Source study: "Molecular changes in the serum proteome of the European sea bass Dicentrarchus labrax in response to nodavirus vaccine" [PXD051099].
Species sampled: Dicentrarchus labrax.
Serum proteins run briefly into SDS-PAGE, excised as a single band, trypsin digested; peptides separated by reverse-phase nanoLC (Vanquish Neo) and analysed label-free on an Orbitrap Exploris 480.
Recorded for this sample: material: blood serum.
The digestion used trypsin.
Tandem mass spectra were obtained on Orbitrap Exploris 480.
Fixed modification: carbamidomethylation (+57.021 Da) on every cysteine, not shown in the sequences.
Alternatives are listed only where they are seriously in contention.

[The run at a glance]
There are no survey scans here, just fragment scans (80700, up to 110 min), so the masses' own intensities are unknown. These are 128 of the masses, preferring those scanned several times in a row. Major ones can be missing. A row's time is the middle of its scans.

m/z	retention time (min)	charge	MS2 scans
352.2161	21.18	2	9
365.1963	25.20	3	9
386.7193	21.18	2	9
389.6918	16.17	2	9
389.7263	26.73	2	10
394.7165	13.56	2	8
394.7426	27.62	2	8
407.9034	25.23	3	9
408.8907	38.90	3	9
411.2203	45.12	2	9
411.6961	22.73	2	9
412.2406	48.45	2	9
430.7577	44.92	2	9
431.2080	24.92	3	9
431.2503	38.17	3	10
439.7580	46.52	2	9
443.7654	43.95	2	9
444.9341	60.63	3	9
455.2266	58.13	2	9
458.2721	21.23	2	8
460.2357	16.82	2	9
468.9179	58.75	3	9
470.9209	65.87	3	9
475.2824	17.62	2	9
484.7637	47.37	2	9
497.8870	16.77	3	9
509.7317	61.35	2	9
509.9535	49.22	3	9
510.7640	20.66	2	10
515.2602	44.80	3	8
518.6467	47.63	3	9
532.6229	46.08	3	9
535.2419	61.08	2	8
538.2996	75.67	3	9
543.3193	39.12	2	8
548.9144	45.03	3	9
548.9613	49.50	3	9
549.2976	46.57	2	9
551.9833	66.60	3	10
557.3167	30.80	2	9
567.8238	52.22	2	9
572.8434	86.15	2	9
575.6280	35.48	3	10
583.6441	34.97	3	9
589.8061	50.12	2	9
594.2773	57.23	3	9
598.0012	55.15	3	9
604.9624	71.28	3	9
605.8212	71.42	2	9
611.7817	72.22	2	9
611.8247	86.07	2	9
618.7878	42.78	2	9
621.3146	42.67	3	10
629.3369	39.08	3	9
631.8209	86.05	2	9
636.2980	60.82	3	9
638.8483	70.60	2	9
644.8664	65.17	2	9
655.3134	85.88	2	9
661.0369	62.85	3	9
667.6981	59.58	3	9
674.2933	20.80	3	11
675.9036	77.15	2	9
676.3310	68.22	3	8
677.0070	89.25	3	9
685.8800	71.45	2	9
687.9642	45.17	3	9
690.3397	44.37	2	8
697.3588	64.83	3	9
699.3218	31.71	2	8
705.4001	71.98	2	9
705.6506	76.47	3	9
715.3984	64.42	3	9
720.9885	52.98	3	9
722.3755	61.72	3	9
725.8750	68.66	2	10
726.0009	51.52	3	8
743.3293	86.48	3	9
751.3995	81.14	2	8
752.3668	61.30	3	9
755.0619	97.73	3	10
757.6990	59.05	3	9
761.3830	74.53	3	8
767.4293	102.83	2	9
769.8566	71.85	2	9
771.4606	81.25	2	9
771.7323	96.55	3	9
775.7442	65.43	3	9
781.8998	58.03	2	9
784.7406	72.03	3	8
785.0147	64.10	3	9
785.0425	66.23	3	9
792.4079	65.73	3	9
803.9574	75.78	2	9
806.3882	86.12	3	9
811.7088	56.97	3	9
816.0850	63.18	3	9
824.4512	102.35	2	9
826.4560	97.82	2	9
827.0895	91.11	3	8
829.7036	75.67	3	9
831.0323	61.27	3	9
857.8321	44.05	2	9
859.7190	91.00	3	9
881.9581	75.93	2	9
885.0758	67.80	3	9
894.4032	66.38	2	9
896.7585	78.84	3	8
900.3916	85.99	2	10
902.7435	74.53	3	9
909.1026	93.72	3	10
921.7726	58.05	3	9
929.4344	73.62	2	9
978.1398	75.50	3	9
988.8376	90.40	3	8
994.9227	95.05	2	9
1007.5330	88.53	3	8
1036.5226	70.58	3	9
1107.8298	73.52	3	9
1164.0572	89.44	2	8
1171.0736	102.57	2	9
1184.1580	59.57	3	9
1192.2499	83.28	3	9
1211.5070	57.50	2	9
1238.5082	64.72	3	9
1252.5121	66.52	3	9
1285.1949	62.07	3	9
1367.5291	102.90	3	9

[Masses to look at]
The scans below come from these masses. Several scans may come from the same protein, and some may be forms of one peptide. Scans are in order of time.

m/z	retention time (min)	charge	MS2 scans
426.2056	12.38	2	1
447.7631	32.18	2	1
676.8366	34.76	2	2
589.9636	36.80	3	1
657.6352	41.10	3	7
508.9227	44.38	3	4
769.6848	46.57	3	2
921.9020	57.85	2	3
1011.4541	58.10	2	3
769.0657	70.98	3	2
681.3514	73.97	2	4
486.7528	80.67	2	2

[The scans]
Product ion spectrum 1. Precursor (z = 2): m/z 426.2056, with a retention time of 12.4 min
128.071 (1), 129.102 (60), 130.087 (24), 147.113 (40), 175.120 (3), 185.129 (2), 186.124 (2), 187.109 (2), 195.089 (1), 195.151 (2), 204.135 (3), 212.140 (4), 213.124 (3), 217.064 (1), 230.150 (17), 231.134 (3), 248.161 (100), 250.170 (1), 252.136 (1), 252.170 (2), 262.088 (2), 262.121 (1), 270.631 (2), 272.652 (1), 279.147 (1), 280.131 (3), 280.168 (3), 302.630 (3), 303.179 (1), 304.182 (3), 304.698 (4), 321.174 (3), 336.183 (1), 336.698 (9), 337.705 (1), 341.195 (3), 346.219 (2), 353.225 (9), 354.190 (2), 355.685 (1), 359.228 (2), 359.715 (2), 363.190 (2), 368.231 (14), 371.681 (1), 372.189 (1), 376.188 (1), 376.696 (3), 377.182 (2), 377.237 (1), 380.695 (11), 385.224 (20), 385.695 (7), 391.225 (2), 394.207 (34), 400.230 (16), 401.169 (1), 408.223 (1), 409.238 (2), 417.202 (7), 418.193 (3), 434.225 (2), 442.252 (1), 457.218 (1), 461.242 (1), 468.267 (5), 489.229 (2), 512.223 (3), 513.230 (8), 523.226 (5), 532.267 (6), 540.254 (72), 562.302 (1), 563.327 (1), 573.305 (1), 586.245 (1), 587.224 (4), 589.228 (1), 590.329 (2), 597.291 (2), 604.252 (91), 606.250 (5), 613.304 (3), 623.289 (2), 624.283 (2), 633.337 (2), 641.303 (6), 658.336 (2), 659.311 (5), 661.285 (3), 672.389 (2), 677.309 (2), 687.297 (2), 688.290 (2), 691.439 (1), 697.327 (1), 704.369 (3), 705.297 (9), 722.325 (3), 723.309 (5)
Identified fragments: y1-H2O = 129.102, y1-NH3 = 130.087, y1 = 147.113, y2-H2O = 230.150, y2-NH3 = 231.134, y2 = 248.161, b2 = 262.088, b5++ = 302.630, b3-CH4SO = 354.190, y3 = 363.190, parent-CH4SO++ = 394.207, parent-H2O++ = 417.202, b3 = 418.193, y4 = 434.225, int NRAD = 457.218, b4 = 489.229, b5-CH4SO = 540.254, y5-NH3 = 573.305, b5-H2O = 586.245, b5-NH3 = 587.224, y5 = 590.329, b5 = 604.252, b6-CH4SO = 641.303, a6 = 677.309, b6-H2O = 687.297, y6 = 704.369, b6 = 705.297
Peptide call: M(ox)NRADTK
Certainty: 99%
Could also be: n/a
Protein: Prothrombin (f2, A0A8C4GZG9)

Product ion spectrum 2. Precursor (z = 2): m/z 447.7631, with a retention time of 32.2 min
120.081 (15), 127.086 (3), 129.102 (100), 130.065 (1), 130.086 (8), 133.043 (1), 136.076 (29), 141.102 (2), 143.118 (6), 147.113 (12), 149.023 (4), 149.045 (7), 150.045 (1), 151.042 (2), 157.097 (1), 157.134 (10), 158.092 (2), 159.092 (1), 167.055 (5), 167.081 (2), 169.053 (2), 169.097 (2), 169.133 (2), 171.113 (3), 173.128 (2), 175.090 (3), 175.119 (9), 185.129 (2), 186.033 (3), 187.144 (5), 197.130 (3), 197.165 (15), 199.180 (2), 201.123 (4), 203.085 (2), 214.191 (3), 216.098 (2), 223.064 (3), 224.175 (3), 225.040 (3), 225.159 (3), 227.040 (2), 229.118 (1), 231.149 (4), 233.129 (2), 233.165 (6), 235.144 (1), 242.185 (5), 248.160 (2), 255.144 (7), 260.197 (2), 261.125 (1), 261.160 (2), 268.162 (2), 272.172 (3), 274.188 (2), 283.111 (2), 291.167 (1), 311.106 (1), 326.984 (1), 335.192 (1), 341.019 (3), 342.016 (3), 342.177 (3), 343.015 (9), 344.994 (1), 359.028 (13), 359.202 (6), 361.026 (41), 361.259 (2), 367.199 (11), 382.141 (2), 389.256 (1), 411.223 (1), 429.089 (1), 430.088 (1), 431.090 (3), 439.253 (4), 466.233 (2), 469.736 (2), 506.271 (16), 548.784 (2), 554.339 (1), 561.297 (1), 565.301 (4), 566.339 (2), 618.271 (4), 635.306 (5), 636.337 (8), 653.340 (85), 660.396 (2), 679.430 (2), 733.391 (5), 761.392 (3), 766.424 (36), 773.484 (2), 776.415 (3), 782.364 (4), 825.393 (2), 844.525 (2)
Identified fragments: Imm-F = 120.081, y1-NH3 = 158.092, y1 = 175.119, a2 = 214.191, b2-H2O = 224.175, b2-NH3 = 225.159, b2 = 242.185, y2-NH3 = 255.144, y2 = 272.172, y3-NH3 = 342.177, y3 = 359.202, a3 = 361.259, b3 = 389.256, parent-NH3++ = 439.253, y4 = 506.271, y5 = 653.340, y6 = 766.424
Peptide call: KIFFSPR
Certainty: 99%
Could also be: n/a
Protein: Prothrombin (f2, A0A8C4GZG9)

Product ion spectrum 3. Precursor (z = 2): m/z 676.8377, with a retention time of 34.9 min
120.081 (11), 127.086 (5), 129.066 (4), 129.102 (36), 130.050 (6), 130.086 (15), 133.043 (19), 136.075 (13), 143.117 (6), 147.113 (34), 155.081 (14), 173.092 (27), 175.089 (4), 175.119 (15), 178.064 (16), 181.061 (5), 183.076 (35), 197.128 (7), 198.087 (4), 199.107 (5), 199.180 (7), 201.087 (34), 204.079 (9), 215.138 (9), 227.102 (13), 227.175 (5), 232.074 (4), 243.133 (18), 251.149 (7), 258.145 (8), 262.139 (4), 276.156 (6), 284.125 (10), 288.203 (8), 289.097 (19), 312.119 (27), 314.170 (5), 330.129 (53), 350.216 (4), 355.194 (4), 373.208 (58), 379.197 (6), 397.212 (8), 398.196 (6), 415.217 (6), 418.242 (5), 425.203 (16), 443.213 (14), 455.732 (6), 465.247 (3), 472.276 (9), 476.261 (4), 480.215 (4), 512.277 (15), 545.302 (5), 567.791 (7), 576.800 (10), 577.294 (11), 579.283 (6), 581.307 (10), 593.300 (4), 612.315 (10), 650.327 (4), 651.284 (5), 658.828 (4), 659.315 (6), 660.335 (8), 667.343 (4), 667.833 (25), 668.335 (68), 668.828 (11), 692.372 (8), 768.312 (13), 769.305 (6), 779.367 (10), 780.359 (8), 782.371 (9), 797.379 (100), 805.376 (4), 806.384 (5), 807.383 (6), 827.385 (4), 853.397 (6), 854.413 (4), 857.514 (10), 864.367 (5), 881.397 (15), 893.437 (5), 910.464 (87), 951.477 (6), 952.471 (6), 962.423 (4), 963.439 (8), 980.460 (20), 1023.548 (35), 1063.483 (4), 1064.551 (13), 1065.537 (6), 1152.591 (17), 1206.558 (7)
Identified fragments: y1-H2O = 129.102, y1-NH3 = 130.086, Imm-Y = 136.075, y1 = 147.113, a2 = 173.092, b2-H2O = 183.076, int LL-CO = 199.180, b2 = 201.087, int EL-CO = 215.138, int LL = 227.175, int EL = 243.133, y2 = 262.139, b3-H2O = 312.119, int AEL = 314.170, b3 = 330.129, a4 = 415.217, y3 = 418.242, b4-H2O = 425.203, b4 = 443.213, y7++ = 455.732, y8++ = 512.277, y9-H2O++ = 567.791, y9++ = 576.800, y4 = 581.307, y10++ = 612.315, y5-H2O = 650.327, parent-H2O++ = 667.833, y5 = 668.335, y6-H2O = 779.367, y6-NH3 = 780.359, y6 = 797.379, y7-NH3 = 893.437, y7 = 910.464, y8 = 1023.548, y9 = 1152.591, b10 = 1206.558
Peptide call: EAELLESYRDK
Certainty: 99%
Could also be: n/a
Protein: Prothrombin (f2, A0A8C4GZG9)

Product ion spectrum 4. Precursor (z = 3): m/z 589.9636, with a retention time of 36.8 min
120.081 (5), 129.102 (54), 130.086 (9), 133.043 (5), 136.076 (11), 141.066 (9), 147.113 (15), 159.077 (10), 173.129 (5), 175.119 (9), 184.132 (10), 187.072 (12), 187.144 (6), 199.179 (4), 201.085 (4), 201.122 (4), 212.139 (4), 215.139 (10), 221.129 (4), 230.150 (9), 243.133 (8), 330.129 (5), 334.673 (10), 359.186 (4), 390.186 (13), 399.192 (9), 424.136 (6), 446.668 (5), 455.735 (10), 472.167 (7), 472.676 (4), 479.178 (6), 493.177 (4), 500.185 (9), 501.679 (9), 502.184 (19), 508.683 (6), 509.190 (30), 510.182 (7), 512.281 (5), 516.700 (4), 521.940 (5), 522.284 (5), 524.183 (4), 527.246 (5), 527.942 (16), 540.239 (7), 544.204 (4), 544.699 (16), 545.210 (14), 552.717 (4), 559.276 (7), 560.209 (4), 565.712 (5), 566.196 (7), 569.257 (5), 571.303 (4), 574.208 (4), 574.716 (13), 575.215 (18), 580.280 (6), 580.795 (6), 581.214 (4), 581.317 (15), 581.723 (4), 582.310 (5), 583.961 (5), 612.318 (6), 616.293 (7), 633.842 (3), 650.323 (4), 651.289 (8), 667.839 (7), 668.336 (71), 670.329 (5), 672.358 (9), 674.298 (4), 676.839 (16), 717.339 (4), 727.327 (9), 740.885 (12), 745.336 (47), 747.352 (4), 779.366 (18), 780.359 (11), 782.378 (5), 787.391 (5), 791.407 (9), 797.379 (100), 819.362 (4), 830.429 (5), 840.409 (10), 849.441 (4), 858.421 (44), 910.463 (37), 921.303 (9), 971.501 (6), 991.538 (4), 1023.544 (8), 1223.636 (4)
Compared with scan 3, the neutral mass is about 415.21 Da heavier. The peaks in common include that scan's y1, y5, y6, y7, y7++, y8, y8++ and y10++. Shifted by that mass: that scan's b2 to 616.293 (b6 here), b3 to 745.336 (b7 here), b4 to 858.421 (b8 here).
Identified fragments: y1-H2O = 129.102, y1-NH3 = 130.086, Imm-Y = 136.076, y1 = 147.113, a2 = 159.077, b2 = 187.072, int EA = 201.085, int TK-H2O = 212.139, int EL-CO = 215.139, int TK = 230.150, int EL = 243.133, int EAE = 330.129, y5++ = 334.673, y6-H2O++ = 390.186, y6++ = 399.192, y7++ = 455.735, y8++ = 512.281, b5-H2O = 527.246, y13+++ = 527.942, parent-H2O+++ = 583.961, y10++ = 612.318, b6 = 616.293, y5-H2O = 650.323, y11-H2O++ = 667.839, y5 = 668.336, y11++ = 676.839, a7 = 717.339, b7-H2O = 727.327, y12++ = 740.885, b7 = 745.336, y6-H2O = 779.366, y6-NH3 = 780.359, y13++ = 791.407, y6 = 797.379, a8 = 830.429, b8-H2O = 840.409, b8 = 858.421, y7 = 910.463, b9 = 971.501, y8 = 1023.544, y10 = 1223.636
Peptide call: ADTKEAELLESYRDK
Certainty: 99%
Could also be: n/a
Protein: Prothrombin (f2, A0A8C4GZG9)

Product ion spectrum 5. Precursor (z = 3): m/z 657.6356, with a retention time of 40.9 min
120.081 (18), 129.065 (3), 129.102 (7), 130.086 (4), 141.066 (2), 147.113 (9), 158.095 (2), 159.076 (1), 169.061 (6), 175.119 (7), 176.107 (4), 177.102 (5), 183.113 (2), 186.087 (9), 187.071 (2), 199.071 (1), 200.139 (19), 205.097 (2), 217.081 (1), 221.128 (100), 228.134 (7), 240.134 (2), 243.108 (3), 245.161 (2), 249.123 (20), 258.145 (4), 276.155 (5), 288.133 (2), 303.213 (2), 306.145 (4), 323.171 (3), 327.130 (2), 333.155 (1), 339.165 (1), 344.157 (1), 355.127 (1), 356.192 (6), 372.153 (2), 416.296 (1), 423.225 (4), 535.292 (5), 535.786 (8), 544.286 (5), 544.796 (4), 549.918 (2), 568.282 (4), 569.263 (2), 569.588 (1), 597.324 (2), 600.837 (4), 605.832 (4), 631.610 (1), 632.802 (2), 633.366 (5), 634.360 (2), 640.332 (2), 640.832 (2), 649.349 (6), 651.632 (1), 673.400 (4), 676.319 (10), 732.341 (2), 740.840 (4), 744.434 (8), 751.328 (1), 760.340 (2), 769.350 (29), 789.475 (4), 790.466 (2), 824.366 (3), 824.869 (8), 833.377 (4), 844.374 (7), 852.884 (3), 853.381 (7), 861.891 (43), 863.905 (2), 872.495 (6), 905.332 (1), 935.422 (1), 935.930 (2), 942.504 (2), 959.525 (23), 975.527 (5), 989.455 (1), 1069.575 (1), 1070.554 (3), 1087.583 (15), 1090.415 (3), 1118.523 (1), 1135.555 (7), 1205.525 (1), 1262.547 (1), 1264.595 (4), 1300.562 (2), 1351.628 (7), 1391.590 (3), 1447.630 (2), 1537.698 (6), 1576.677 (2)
Identified fragments: Imm-F = 120.081, y1-H2O = 129.102, y1-NH3 = 130.086, y1 = 147.113, int GE-CO = 159.076, int GE-H2O = 169.061, int FG-CO = 177.102, int GQ = 186.087, int GE = 187.071, int ES-H2O = 199.071, int FG = 205.097, int ES = 217.081, a2 = 221.128, int GQG = 243.108, b2 = 249.123, y2-H2O = 258.145, y2 = 276.155, b3-H2O = 288.133, b3 = 306.145, int FGQ = 333.155, int GQGE = 372.153, y3 = 423.225, y9++ = 568.282, y10++ = 632.802, y5 = 633.366, parent-H2O+++ = 651.632, y11++ = 676.319, y12++ = 740.840, y13-H2O++ = 760.340, y13++ = 769.350, y14-NH3++ = 824.869, y14++ = 833.377, y15-H2O++ = 852.884, y15-NH3++ = 853.381, y15++ = 861.891, y16++ = 935.422, y16++ 13C = 935.930, y8 = 975.527, y9-NH3 = 1118.523, y9 = 1135.555, y10 = 1264.595, y11 = 1351.628, y13 = 1537.698
Peptide call: TFGQGESECGERPLFEK
Certainty: 99%
Could also be: n/a
Protein: Prothrombin (f2, A0A8C4GZG9)

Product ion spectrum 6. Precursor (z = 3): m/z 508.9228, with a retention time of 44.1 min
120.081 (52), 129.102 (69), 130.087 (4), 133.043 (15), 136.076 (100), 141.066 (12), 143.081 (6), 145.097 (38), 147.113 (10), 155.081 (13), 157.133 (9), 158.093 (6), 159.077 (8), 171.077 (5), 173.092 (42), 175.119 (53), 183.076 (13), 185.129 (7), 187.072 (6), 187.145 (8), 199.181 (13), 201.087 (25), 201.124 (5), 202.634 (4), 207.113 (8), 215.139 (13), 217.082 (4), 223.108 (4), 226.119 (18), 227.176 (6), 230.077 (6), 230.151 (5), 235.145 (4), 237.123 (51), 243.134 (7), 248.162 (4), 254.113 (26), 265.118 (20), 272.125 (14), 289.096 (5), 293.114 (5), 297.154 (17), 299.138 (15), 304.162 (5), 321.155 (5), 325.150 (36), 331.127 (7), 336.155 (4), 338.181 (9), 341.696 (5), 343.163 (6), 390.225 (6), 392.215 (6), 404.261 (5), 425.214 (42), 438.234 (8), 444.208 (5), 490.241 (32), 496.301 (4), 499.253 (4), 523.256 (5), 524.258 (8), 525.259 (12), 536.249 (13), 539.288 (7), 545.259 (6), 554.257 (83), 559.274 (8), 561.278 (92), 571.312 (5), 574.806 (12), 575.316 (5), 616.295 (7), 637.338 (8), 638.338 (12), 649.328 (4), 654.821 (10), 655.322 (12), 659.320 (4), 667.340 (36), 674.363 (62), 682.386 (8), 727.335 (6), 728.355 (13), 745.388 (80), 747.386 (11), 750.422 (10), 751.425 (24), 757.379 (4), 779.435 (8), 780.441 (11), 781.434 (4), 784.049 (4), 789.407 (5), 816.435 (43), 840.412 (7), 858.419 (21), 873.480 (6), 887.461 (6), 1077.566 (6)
Relative to scan 4, this peptide measures about 243.12 Da lighter. Shared peaks include that scan's b2, b6 and b8. Moved by the same mass: that scan's y5 to 425.214 (y3 here), y6 to 554.257 (y4 here), y7 to 667.340 (y5 here).
Identified fragments: Imm-Y = 136.076, y1-NH3 = 158.093, a2 = 159.077, y1 = 175.119, b2 = 187.072, y2-NH3 = 321.155, y2 = 338.181, y3 = 425.214, y4-H2O = 536.249, b5 = 545.259, y4 = 554.257, b6 = 616.295, y5-H2O = 649.328, y5 = 667.340, b8-H2O = 840.412, b8 = 858.419
Peptide call: ADTKEAELLESYR
Certainty: 99%
Could also be: n/a
Protein: Prothrombin (f2, A0A8C4GZG9)
Probable second peptide in the scan: EAAALAWER, 2+, precursor 508.76. Ions: b2 = 201.087, b3 = 272.125, y2 = 304.162, b4 = 343.163, y3 = 490.241, y4 = 561.278, y5 = 674.363, y7 = 816.435

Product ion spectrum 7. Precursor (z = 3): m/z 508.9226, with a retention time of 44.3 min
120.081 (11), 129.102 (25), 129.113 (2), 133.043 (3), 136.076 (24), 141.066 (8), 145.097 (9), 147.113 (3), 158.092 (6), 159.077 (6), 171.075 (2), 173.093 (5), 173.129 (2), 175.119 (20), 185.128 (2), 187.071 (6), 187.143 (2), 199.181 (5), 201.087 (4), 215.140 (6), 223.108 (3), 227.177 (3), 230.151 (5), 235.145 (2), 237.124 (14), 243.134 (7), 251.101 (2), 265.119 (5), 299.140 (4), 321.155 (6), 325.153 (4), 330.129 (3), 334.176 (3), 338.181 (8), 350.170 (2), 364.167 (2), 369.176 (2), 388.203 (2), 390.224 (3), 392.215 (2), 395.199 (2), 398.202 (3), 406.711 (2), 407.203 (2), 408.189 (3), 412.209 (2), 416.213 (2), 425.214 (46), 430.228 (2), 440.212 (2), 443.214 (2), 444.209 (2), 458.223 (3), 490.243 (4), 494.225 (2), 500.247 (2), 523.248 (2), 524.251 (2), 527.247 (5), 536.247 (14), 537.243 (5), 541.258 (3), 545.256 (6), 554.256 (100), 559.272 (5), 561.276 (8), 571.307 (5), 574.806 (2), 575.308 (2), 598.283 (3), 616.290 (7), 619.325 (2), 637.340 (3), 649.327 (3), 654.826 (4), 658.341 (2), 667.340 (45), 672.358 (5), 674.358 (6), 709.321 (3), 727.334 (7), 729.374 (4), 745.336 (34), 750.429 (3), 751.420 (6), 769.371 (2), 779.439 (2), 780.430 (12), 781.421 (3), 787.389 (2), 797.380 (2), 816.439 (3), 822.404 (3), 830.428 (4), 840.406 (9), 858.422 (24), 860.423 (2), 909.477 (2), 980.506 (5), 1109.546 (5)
Same precursor as scan 6 and at about the same time. Recurring here: that scan's b5, b6, b8, y1, y2, y3, y4 and y5.
Identified fragments: Imm-R = 129.113, Imm-Y = 136.076, y1-NH3 = 158.092, a2 = 159.077, y1 = 175.119, b2 = 187.071, int LL-CO = 199.181, int EL-CO = 215.140, int SY-CO = 223.108, int LL = 227.177, int TK = 230.151, int EL = 243.134, int SY = 251.101, y2-NH3 = 321.155, int EAE = 330.129, y5++ = 334.176, y2 = 338.181, b7-H2O++ = 364.167, b4-H2O = 398.202, y3-H2O = 407.203, y3-NH3 = 408.189, b4 = 416.213, y3 = 425.214, int TKEA = 430.228, int EAEL = 443.214, int KEAE = 458.223, b5-H2O = 527.247, y4-H2O = 536.247, b5 = 545.256, y4 = 554.256, b6-H2O = 598.283, b6 = 616.290, y10++ = 619.325, y5-H2O = 649.327, y5 = 667.340, b7-H2O = 727.334, b7 = 745.336, y6 = 780.430, a8 = 830.428, b8-H2O = 840.406, b8 = 858.422, y7 = 909.477, y8 = 980.506, y9 = 1109.546
Peptide call: ADTKEAELLESYR
Certainty: 99%
Could also be: n/a
Protein: Prothrombin (f2, A0A8C4GZG9)
Probable second peptide in the scan: EAAALAWER, 2+, precursor 508.76. Ions: b2 = 201.087, y3 = 490.243, y4 = 561.276, y5 = 674.358, y7 = 816.439

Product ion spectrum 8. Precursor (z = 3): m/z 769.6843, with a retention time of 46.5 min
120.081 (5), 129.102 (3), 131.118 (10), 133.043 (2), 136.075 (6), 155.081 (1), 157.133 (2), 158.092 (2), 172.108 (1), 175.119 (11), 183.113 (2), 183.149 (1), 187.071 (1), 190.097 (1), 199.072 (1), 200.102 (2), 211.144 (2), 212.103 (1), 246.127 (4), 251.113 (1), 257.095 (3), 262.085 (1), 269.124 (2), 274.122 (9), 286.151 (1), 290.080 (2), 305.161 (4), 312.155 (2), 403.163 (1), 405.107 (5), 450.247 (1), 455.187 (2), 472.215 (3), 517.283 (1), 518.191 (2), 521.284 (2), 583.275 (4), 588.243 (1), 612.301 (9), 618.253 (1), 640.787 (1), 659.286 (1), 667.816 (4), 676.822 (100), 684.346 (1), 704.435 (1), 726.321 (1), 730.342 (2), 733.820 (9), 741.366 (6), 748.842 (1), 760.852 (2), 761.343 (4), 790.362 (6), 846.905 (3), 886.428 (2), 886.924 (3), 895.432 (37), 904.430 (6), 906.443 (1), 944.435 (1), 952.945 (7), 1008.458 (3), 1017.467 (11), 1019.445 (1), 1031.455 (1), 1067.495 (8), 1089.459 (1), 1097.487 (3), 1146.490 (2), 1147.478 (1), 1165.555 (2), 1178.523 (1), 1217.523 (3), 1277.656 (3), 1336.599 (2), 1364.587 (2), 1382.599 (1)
Identified fragments: Imm-C(cam) = 133.043, y1-NH3 = 158.092, y1 = 175.119, a2 = 246.127, b2 = 274.122, y2-H2O = 286.151, b3 = 403.163, int CED = 405.107, int EGRE = 472.215, y4 = 517.283, b4 = 518.191, y10++ = 583.275, y11++ = 640.787, y6-NH3 = 730.342, y13++ = 733.820, y14++ = 790.362, y15++ = 846.905, y16-H2O++ = 886.428, y16-NH3++ = 886.924, y16++ = 895.432, y17-NH3++ = 944.435, y17++ = 952.945, y18-H2O++ = 1008.458, y18++ = 1017.467, y19++ = 1097.487
Peptide call: LCEDPLLGEDTTSETEGRER
Certainty: 99%
Could also be: n/a
Protein: Prothrombin (f2, A0A8C4GZG9)

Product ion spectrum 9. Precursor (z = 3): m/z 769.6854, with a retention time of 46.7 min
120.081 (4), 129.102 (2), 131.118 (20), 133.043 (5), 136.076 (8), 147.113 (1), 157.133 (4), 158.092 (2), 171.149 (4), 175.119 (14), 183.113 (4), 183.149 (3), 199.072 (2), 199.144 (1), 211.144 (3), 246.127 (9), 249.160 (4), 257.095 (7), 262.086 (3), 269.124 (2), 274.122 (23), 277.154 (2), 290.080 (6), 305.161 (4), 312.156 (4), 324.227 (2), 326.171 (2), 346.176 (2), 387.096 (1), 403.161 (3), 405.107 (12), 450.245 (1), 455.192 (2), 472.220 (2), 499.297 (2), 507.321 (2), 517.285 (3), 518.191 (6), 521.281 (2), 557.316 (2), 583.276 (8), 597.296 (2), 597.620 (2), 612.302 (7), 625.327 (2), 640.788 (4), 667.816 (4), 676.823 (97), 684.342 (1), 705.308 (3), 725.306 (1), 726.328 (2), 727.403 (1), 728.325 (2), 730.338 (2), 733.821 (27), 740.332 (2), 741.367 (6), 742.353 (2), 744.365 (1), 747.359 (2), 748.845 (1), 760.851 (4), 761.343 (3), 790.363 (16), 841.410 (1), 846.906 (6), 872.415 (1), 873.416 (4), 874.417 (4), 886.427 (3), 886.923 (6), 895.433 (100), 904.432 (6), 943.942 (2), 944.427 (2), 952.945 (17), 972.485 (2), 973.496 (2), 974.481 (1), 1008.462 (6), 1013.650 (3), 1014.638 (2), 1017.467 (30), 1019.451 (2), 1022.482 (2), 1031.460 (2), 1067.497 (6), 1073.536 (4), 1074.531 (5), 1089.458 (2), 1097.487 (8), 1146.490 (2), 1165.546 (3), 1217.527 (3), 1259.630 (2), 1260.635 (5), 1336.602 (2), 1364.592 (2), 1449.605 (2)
The same precursor as scan 8 and at about the same time. Recurring here: scan 8's y11++, y13++, y14++, y15++, y16++, y17++, y18++ and y19++.
Identified fragments: Imm-C(cam) = 133.043, y1-NH3 = 158.092, y1 = 175.119, int PL-CO = 183.149, int PL = 211.144, a2 = 246.127, int CE-CO = 262.086, b2 = 274.122, int CE = 290.080, int PLL = 324.227, int DPL = 326.171, int CED-H2O = 387.096, b3 = 403.161, int CED = 405.107, y4 = 517.285, b4 = 518.191, y10++ = 583.276, y11++ = 640.788, y12++ = 705.308, y13-NH3++ = 725.306, b6 = 728.325, y13++ = 733.821, y14++ = 790.363, b7 = 841.410, y15++ = 846.906, y16-H2O++ = 886.427, y16-NH3++ = 886.923, y16++ = 895.433, y17-H2O++ = 943.942, y17-NH3++ = 944.427, y17++ = 952.945, y18-H2O++ = 1008.462, y18++ = 1017.467, y19++ = 1097.487, y10 = 1165.546, y13-NH3 = 1449.605
Peptide call: LCEDPLLGEDTTSETEGRER
Certainty: 99%
Could also be: n/a
Protein: Prothrombin (f2, A0A8C4GZG9)

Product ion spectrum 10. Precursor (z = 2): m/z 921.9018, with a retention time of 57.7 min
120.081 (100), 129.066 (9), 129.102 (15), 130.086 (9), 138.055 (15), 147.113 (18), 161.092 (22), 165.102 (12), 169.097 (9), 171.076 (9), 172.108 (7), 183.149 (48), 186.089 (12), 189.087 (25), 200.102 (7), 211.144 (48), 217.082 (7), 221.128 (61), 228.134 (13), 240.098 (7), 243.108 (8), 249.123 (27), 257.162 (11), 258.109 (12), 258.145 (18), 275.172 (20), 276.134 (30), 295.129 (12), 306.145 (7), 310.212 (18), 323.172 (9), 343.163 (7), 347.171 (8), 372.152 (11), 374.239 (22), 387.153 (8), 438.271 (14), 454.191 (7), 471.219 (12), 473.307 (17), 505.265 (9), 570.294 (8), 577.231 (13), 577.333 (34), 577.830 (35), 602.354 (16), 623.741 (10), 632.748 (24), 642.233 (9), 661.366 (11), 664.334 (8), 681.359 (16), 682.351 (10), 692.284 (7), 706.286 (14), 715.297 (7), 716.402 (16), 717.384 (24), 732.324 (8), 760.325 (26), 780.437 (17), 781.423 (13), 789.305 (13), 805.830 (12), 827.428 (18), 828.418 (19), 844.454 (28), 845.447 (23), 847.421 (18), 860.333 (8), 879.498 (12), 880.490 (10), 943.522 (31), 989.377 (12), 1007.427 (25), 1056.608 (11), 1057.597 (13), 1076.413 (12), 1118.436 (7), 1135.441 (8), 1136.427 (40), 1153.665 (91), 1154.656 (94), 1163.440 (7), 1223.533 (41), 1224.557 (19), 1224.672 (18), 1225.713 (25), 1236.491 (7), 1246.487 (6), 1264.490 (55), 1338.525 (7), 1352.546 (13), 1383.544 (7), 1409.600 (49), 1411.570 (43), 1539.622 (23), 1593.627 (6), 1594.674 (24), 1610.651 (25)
Relative to scan 5, this peptide measures about 128.10 Da lighter. Shared peaks include that scan's b2 and b3. Moved by the same mass: scan 5's y3 to 295.129 (y2 here), y5 to 505.265 (y4 here), y11 to 1223.533 (y10 here), y13 to 1409.600 (y12 here).
Identified fragments: Imm-F = 120.081, a2 = 221.128, int GQG = 243.108, b2 = 249.123, y2 = 295.129, b3 = 306.145, int GQGE = 372.152, y4 = 505.265, y5 = 661.366, y13-H2O++ = 760.325, y10 = 1223.533, b12 = 1338.525, y12 = 1409.600, y14 = 1594.674
Peptide call: TFGQGESECGERPLFE
Certainty: 90%
Could also be: n/a
Protein: Prothrombin (f2, A0A8C4GZG9)

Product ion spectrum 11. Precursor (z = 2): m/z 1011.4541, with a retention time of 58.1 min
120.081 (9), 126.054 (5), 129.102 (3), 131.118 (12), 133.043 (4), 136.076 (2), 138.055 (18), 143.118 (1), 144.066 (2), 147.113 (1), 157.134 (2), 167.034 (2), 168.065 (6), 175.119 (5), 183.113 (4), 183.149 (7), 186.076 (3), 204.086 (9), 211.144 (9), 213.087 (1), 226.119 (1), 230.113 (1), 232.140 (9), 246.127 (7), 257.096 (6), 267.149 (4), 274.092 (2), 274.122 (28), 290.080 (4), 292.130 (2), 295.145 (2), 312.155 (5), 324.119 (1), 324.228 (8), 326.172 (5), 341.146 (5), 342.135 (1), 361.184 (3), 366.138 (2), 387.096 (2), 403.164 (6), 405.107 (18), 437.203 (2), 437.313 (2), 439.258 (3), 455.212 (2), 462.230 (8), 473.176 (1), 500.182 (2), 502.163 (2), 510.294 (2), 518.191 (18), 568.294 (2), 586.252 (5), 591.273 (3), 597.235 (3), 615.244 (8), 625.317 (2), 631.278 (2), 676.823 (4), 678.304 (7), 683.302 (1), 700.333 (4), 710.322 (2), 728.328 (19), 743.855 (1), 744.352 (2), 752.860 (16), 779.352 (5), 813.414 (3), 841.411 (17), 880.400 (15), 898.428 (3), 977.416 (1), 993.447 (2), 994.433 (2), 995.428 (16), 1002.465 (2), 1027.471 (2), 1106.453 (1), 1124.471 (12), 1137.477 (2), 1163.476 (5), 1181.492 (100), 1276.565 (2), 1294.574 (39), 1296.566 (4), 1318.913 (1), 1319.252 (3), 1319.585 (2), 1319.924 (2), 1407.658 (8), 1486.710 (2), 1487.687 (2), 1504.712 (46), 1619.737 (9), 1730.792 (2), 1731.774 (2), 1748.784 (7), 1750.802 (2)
Relative to scan 8, the neutral mass is about 285.14 Da lighter. Recurring here: scan 8's b2, b3, b4 and y1. Moved by the same mass, divided by the ion's charge: scan 8's y4 to 232.140 (y2 here), y16++ to 752.860 (y14++ here).
Identified fragments: Imm-C(cam) = 133.043, y1 = 175.119, int PL-CO = 183.149, int PL = 211.144, int DP = 213.087, y2 = 232.140, a2 = 246.127, b2 = 274.122, int CE = 290.080, int PLL = 324.228, int DPL = 326.172, y3 = 361.184, int CED-H2O = 387.096, b3 = 403.164, int CED = 405.107, int DPLL = 439.258, int EDPL = 455.212, y4 = 462.230, b4-H2O = 500.182, int CEDP = 502.163, int PLLGE = 510.294, b4 = 518.191, y5 = 591.273, b5-H2O = 597.235, b5 = 615.244, int PLLGED = 625.317, y6 = 678.304, a6 = 700.333, b6-H2O = 710.322, b6 = 728.328, y14-H2O++ = 743.855, y14-NH3++ = 744.352, y14++ = 752.860, y7 = 779.352, a7 = 813.414, b7 = 841.411, y8 = 880.400, b8 = 898.428, y9-H2O = 977.416, y9 = 995.428, b9 = 1027.471, y10-H2O = 1106.453, y10 = 1124.471, y11-H2O = 1163.476, y11 = 1181.492, y12-H2O = 1276.565, y12 = 1294.574, y13 = 1407.658, y14-H2O = 1486.710, y14-NH3 = 1487.687, y14 = 1504.712, y15 = 1619.737, y16 = 1748.784
Peptide call: LCEDPLLGEDTTSETEGR
Certainty: 99%
Could also be: n/a
Protein: Prothrombin (f2, A0A8C4GZG9)

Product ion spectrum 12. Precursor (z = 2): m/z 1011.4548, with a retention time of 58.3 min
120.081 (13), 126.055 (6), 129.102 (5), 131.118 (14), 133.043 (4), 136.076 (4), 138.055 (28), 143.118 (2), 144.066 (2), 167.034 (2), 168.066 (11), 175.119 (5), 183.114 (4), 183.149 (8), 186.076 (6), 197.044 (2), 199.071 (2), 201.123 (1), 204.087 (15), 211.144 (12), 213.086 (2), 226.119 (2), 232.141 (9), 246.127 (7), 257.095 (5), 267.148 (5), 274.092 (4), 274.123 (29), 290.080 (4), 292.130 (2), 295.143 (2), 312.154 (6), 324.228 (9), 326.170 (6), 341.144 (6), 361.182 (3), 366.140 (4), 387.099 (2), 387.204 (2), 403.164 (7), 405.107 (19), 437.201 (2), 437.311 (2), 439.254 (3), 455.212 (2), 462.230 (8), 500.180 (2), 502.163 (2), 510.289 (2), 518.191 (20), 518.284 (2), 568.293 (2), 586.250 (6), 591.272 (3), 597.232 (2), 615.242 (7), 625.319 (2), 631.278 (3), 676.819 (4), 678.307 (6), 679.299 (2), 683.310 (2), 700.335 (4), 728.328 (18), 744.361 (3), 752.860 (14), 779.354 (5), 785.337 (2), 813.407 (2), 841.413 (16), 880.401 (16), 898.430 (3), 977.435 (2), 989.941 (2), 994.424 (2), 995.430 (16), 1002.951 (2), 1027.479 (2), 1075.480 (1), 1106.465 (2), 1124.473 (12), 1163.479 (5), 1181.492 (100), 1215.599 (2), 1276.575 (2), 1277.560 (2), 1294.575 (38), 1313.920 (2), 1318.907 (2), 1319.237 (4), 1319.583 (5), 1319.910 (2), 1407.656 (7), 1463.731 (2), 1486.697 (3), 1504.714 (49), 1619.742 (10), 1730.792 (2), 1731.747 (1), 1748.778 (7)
The same precursor as scan 11 and at about the same time. The peaks in common include that scan's y10, y11, y12, y13, y14, y14++, y15 and y16.
Identified fragments: Imm-C(cam) = 133.043, y1 = 175.119, int PL-CO = 183.149, int PL = 211.144, int DP = 213.086, y2 = 232.141, a2 = 246.127, b2 = 274.123, int CE = 290.080, int PLL = 324.228, int DPL = 326.170, y3 = 361.182, int CED-H2O = 387.099, b3 = 403.164, int CED = 405.107, int DPLL = 439.254, int EDPL = 455.212, y4 = 462.230, b4-H2O = 500.180, int CEDP = 502.163, int PLLGE = 510.289, b4 = 518.191, y5 = 591.272, b5-H2O = 597.232, b5 = 615.242, int PLLGED = 625.319, y6 = 678.307, a6 = 700.335, b6 = 728.328, y14++ = 752.860, y7 = 779.354, b7 = 841.413, y8 = 880.401, b8 = 898.430, y9 = 995.430, b9 = 1027.479, y10-H2O = 1106.465, y10 = 1124.473, y11-H2O = 1163.479, y11 = 1181.492, y12-H2O = 1276.575, y12-NH3 = 1277.560, y12 = 1294.575, y13 = 1407.656, y14-H2O = 1486.697, y14 = 1504.714, y15 = 1619.742, y16-NH3 = 1731.747, y16 = 1748.778
Peptide call: LCEDPLLGEDTTSETEGR
Certainty: 99%
Could also be: n/a
Protein: Prothrombin (f2, A0A8C4GZG9)

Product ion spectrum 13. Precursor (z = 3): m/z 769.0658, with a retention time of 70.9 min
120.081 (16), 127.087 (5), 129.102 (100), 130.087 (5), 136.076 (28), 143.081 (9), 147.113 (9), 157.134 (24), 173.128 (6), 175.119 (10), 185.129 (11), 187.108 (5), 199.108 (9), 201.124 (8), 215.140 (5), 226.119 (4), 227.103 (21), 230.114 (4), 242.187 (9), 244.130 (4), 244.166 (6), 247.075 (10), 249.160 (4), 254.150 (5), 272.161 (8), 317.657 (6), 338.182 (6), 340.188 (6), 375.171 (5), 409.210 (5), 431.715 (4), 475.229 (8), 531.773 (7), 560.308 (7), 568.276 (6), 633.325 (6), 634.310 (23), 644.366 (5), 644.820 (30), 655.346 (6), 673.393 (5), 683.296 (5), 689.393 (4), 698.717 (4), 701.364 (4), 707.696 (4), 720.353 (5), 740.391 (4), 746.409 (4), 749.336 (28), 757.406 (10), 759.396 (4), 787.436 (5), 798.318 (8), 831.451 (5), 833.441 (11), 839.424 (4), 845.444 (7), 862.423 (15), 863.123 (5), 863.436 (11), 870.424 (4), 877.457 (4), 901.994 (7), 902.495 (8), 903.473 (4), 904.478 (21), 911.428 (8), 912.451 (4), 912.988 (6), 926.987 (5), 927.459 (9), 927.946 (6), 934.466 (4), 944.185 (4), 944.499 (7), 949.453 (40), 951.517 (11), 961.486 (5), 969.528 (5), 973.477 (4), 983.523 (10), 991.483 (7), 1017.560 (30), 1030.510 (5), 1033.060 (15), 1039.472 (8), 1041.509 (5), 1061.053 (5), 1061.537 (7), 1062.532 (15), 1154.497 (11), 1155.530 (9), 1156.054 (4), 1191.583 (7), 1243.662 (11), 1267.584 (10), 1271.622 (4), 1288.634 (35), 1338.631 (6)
Identified fragments: Imm-F = 120.081, a2 = 157.134, int LS-CO = 173.128, y1 = 175.119, b2 = 185.129, int PE-CO = 199.108, int LS = 201.124, int PE = 227.103, int DK = 244.130, a3 = 244.166, b3-H2O = 254.150, b3 = 272.161, y5++ = 317.657, int IPE = 340.188, y6++ = 375.171, y7++ = 431.715, y8++ = 475.229, y9++ = 531.773, y5 = 634.310, y11++ = 644.820, y12++ = 701.364, y18+++ = 707.696, b7-NH3 = 740.391, y6 = 749.336, b7 = 757.406, y14++ = 839.424, y7 = 862.423, y15++ = 903.473, b8 = 904.478, y8 = 949.453, b9 = 1017.560, y9 = 1062.532, y10 = 1191.583, b11 = 1243.662, y11 = 1288.634
Peptide call: ALSLDKEFIPEISLDGNKCR
Certainty: 99%
Could also be: n/a
Protein: Prothrombin (f2, A0A8C4GZG9)

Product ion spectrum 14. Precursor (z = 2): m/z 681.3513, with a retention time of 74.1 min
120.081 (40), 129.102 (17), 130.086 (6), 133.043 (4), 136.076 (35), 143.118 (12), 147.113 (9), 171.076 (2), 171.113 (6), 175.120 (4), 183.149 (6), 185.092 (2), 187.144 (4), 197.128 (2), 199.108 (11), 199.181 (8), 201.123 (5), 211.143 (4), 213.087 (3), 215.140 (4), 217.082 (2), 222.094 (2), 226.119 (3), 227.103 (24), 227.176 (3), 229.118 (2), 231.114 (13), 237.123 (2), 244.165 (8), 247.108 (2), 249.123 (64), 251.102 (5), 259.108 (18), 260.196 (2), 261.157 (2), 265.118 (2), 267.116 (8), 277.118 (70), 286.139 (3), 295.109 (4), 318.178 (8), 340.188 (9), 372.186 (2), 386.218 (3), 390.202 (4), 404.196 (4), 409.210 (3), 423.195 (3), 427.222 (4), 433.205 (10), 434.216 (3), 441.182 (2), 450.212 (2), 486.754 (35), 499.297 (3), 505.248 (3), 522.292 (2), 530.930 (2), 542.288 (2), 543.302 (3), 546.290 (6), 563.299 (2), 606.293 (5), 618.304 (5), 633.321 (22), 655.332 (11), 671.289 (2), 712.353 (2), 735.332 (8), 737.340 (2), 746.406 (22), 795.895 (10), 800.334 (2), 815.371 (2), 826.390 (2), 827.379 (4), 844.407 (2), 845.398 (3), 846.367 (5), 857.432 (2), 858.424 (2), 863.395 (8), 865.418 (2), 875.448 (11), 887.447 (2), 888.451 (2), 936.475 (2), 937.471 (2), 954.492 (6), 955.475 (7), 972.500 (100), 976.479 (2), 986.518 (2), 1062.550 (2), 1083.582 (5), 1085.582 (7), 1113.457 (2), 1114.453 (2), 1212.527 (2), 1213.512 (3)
Identified fragments: Imm-F = 120.081, y1-H2O = 129.102, y1-NH3 = 130.086, y1 = 147.113, int IP-CO = 183.149, int PE-CO = 199.108, int IS = 201.123, int IP = 211.143, int PE = 227.103, int LD = 229.118, a2 = 249.123, b2-H2O = 259.108, y2 = 261.157, b2 = 277.118, int LDG = 286.139, y3 = 318.178, int IPE = 340.188, b3 = 390.202, int PEIS = 427.222, y4 = 433.205, y9++ = 486.754, y10++ = 543.302, y5 = 546.290, y6 = 633.321, int PEISLD = 655.332, y7 = 746.406, y8-H2O = 857.432, y8-NH3 = 858.424, y8 = 875.448, y9-H2O = 954.492, y9-NH3 = 955.475, y9 = 972.500, y10 = 1085.582
Peptide call: EFIPEISLDGNK
Certainty: 99%
Could also be: n/a
Protein: Prothrombin (f2, A0A8C4GZG9)
Probable second peptide in the scan: MYYNVEYTIQETTCPK, 3+, precursor 680.64. Ions: y2 = 244.165, b2 = 295.109, y3 = 404.196, y4 = 505.248, y5 = 606.293, b5 = 671.289, y6 = 735.332, b6 = 800.334, y7 = 863.395, y8 = 976.479

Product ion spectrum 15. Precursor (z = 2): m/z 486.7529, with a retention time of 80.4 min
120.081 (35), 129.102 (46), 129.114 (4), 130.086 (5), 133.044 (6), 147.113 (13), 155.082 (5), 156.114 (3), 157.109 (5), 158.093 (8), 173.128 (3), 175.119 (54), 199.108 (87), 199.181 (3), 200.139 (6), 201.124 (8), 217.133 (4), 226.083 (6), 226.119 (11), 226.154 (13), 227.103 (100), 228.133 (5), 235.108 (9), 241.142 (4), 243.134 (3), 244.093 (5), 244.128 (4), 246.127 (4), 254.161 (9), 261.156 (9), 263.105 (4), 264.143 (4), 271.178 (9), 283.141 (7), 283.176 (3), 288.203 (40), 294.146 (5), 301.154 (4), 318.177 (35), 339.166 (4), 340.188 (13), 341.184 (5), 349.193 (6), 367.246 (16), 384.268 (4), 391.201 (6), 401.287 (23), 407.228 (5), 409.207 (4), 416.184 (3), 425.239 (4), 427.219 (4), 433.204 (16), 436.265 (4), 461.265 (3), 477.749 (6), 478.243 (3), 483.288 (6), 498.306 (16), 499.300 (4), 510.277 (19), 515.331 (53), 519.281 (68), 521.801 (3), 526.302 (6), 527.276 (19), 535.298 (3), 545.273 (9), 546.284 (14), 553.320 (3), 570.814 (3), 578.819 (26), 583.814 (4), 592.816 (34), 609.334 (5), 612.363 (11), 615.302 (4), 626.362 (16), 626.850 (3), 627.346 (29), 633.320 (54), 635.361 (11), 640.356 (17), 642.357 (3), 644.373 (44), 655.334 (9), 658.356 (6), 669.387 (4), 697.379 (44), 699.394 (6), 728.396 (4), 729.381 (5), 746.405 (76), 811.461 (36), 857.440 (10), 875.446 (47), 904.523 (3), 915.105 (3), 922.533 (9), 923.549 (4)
Relative to scan 14, the neutral mass is about 389.20 Da lighter. Recurring here: that scan's y1, y2, y3, y4, y5, y6, y7 and y8.
Identified fragments: y1-H2O = 129.102, y1-NH3 = 130.086, y1 = 147.113, a2 = 199.108, b2 = 227.103, y2-NH3 = 244.128, y2 = 261.156, y3-NH3 = 301.154, y3 = 318.177, b3 = 340.188, b4-H2O = 409.207, b4 = 427.219, y4 = 433.204, parent-H2O++ = 477.749, parent-NH3++ = 478.243, y5 = 546.284, y6 = 633.320, b6 = 655.334, y7-H2O = 728.396, y7-NH3 = 729.381, y7 = 746.405, y8-H2O = 857.440, y8 = 875.446
Peptide call: PEISLDGNK
Certainty: 99%
Could also be: n/a
Protein: Prothrombin (f2, A0A8C4GZG9)

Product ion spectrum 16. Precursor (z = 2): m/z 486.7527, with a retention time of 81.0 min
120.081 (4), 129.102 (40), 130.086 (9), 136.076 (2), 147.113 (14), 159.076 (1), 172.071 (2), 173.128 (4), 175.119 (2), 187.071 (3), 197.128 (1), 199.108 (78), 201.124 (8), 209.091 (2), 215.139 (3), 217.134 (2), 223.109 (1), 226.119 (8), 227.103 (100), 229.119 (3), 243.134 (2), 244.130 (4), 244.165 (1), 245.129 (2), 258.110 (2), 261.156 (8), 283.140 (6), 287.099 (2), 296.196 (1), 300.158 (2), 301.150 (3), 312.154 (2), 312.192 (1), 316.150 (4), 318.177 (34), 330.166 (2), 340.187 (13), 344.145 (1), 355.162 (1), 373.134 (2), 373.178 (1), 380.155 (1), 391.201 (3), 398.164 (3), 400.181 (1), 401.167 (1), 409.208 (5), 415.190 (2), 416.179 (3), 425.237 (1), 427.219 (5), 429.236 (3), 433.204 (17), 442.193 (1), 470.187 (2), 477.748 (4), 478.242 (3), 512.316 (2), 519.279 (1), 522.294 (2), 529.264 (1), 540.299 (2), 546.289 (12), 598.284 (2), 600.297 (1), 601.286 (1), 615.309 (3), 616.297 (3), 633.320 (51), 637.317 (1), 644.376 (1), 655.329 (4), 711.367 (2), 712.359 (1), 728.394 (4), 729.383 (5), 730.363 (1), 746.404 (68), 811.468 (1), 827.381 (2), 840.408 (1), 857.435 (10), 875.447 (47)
The same precursor as scan 15. Shared peaks include that scan's y1, y2, y3, y4, y5, y6, y7 and y8.
Identified fragments: y1-H2O = 129.102, y1-NH3 = 130.086, y1 = 147.113, int GN = 172.071, int IS-CO = 173.128, a2 = 199.108, int IS = 201.124, b2-H2O = 209.091, int EI-CO = 215.139, b2 = 227.103, int LD = 229.119, int EI = 243.134, y2-NH3 = 244.130, y2 = 261.156, int DGN = 287.099, y3-NH3 = 301.150, int EIS-H2O = 312.154, a3 = 312.192, int SLD = 316.150, y3 = 318.177, int EIS = 330.166, b3 = 340.187, int LDGN = 400.181, b4-H2O = 409.208, y4-H2O = 415.190, y4-NH3 = 416.179, b4 = 427.219, int ISLD = 429.236, y4 = 433.204, parent-H2O++ = 477.748, parent-NH3++ = 478.242, b5-H2O = 522.294, y5-NH3 = 529.264, b5 = 540.299, y5 = 546.289, y6-H2O = 615.309, y6-NH3 = 616.297, y6 = 633.320, b6-H2O = 637.317, b6 = 655.329, y7-H2O = 728.394, y7-NH3 = 729.383, y7 = 746.404, y8-H2O = 857.435, y8 = 875.447
Peptide call: PEISLDGNK
Certainty: 99%
Could also be: n/a
Protein: Prothrombin (f2, A0A8C4GZG9)

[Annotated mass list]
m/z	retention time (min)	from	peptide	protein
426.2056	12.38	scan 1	M(ox)NRADTK	Prothrombin (A0A8C4GZG9)
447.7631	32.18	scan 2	KIFFSPR	Prothrombin (A0A8C4GZG9)
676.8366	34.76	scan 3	EAELLESYRDK	Prothrombin (A0A8C4GZG9)
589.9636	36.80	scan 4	ADTKEAELLESYRDK	Prothrombin (A0A8C4GZG9)
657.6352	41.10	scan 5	TFGQGESECGERPLFEK	Prothrombin (A0A8C4GZG9)
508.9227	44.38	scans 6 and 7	ADTKEAELLESYR	Prothrombin (A0A8C4GZG9)
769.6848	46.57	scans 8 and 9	LCEDPLLGEDTTSETEGRER	Prothrombin (A0A8C4GZG9)
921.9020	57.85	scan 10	TFGQGESECGERPLFE	Prothrombin (A0A8C4GZG9)
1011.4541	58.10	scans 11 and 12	LCEDPLLGEDTTSETEGR	Prothrombin (A0A8C4GZG9)
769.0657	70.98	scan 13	ALSLDKEFIPEISLDGNKCR	Prothrombin (A0A8C4GZG9)
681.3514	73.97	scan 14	EFIPEISLDGNK	Prothrombin (A0A8C4GZG9)
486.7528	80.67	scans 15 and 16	PEISLDGNK	Prothrombin (A0A8C4GZG9)

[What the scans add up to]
- Scans 1, 2, 3, 4, 5, 6, 7, 8, 9, 10, 11, 12, 13, 14, 15 and 16: 12 peptides of Prothrombin (f2, A0A8C4GZG9). These scans cover residues 240-259, 287-306 and 314-355 of its 618 residues.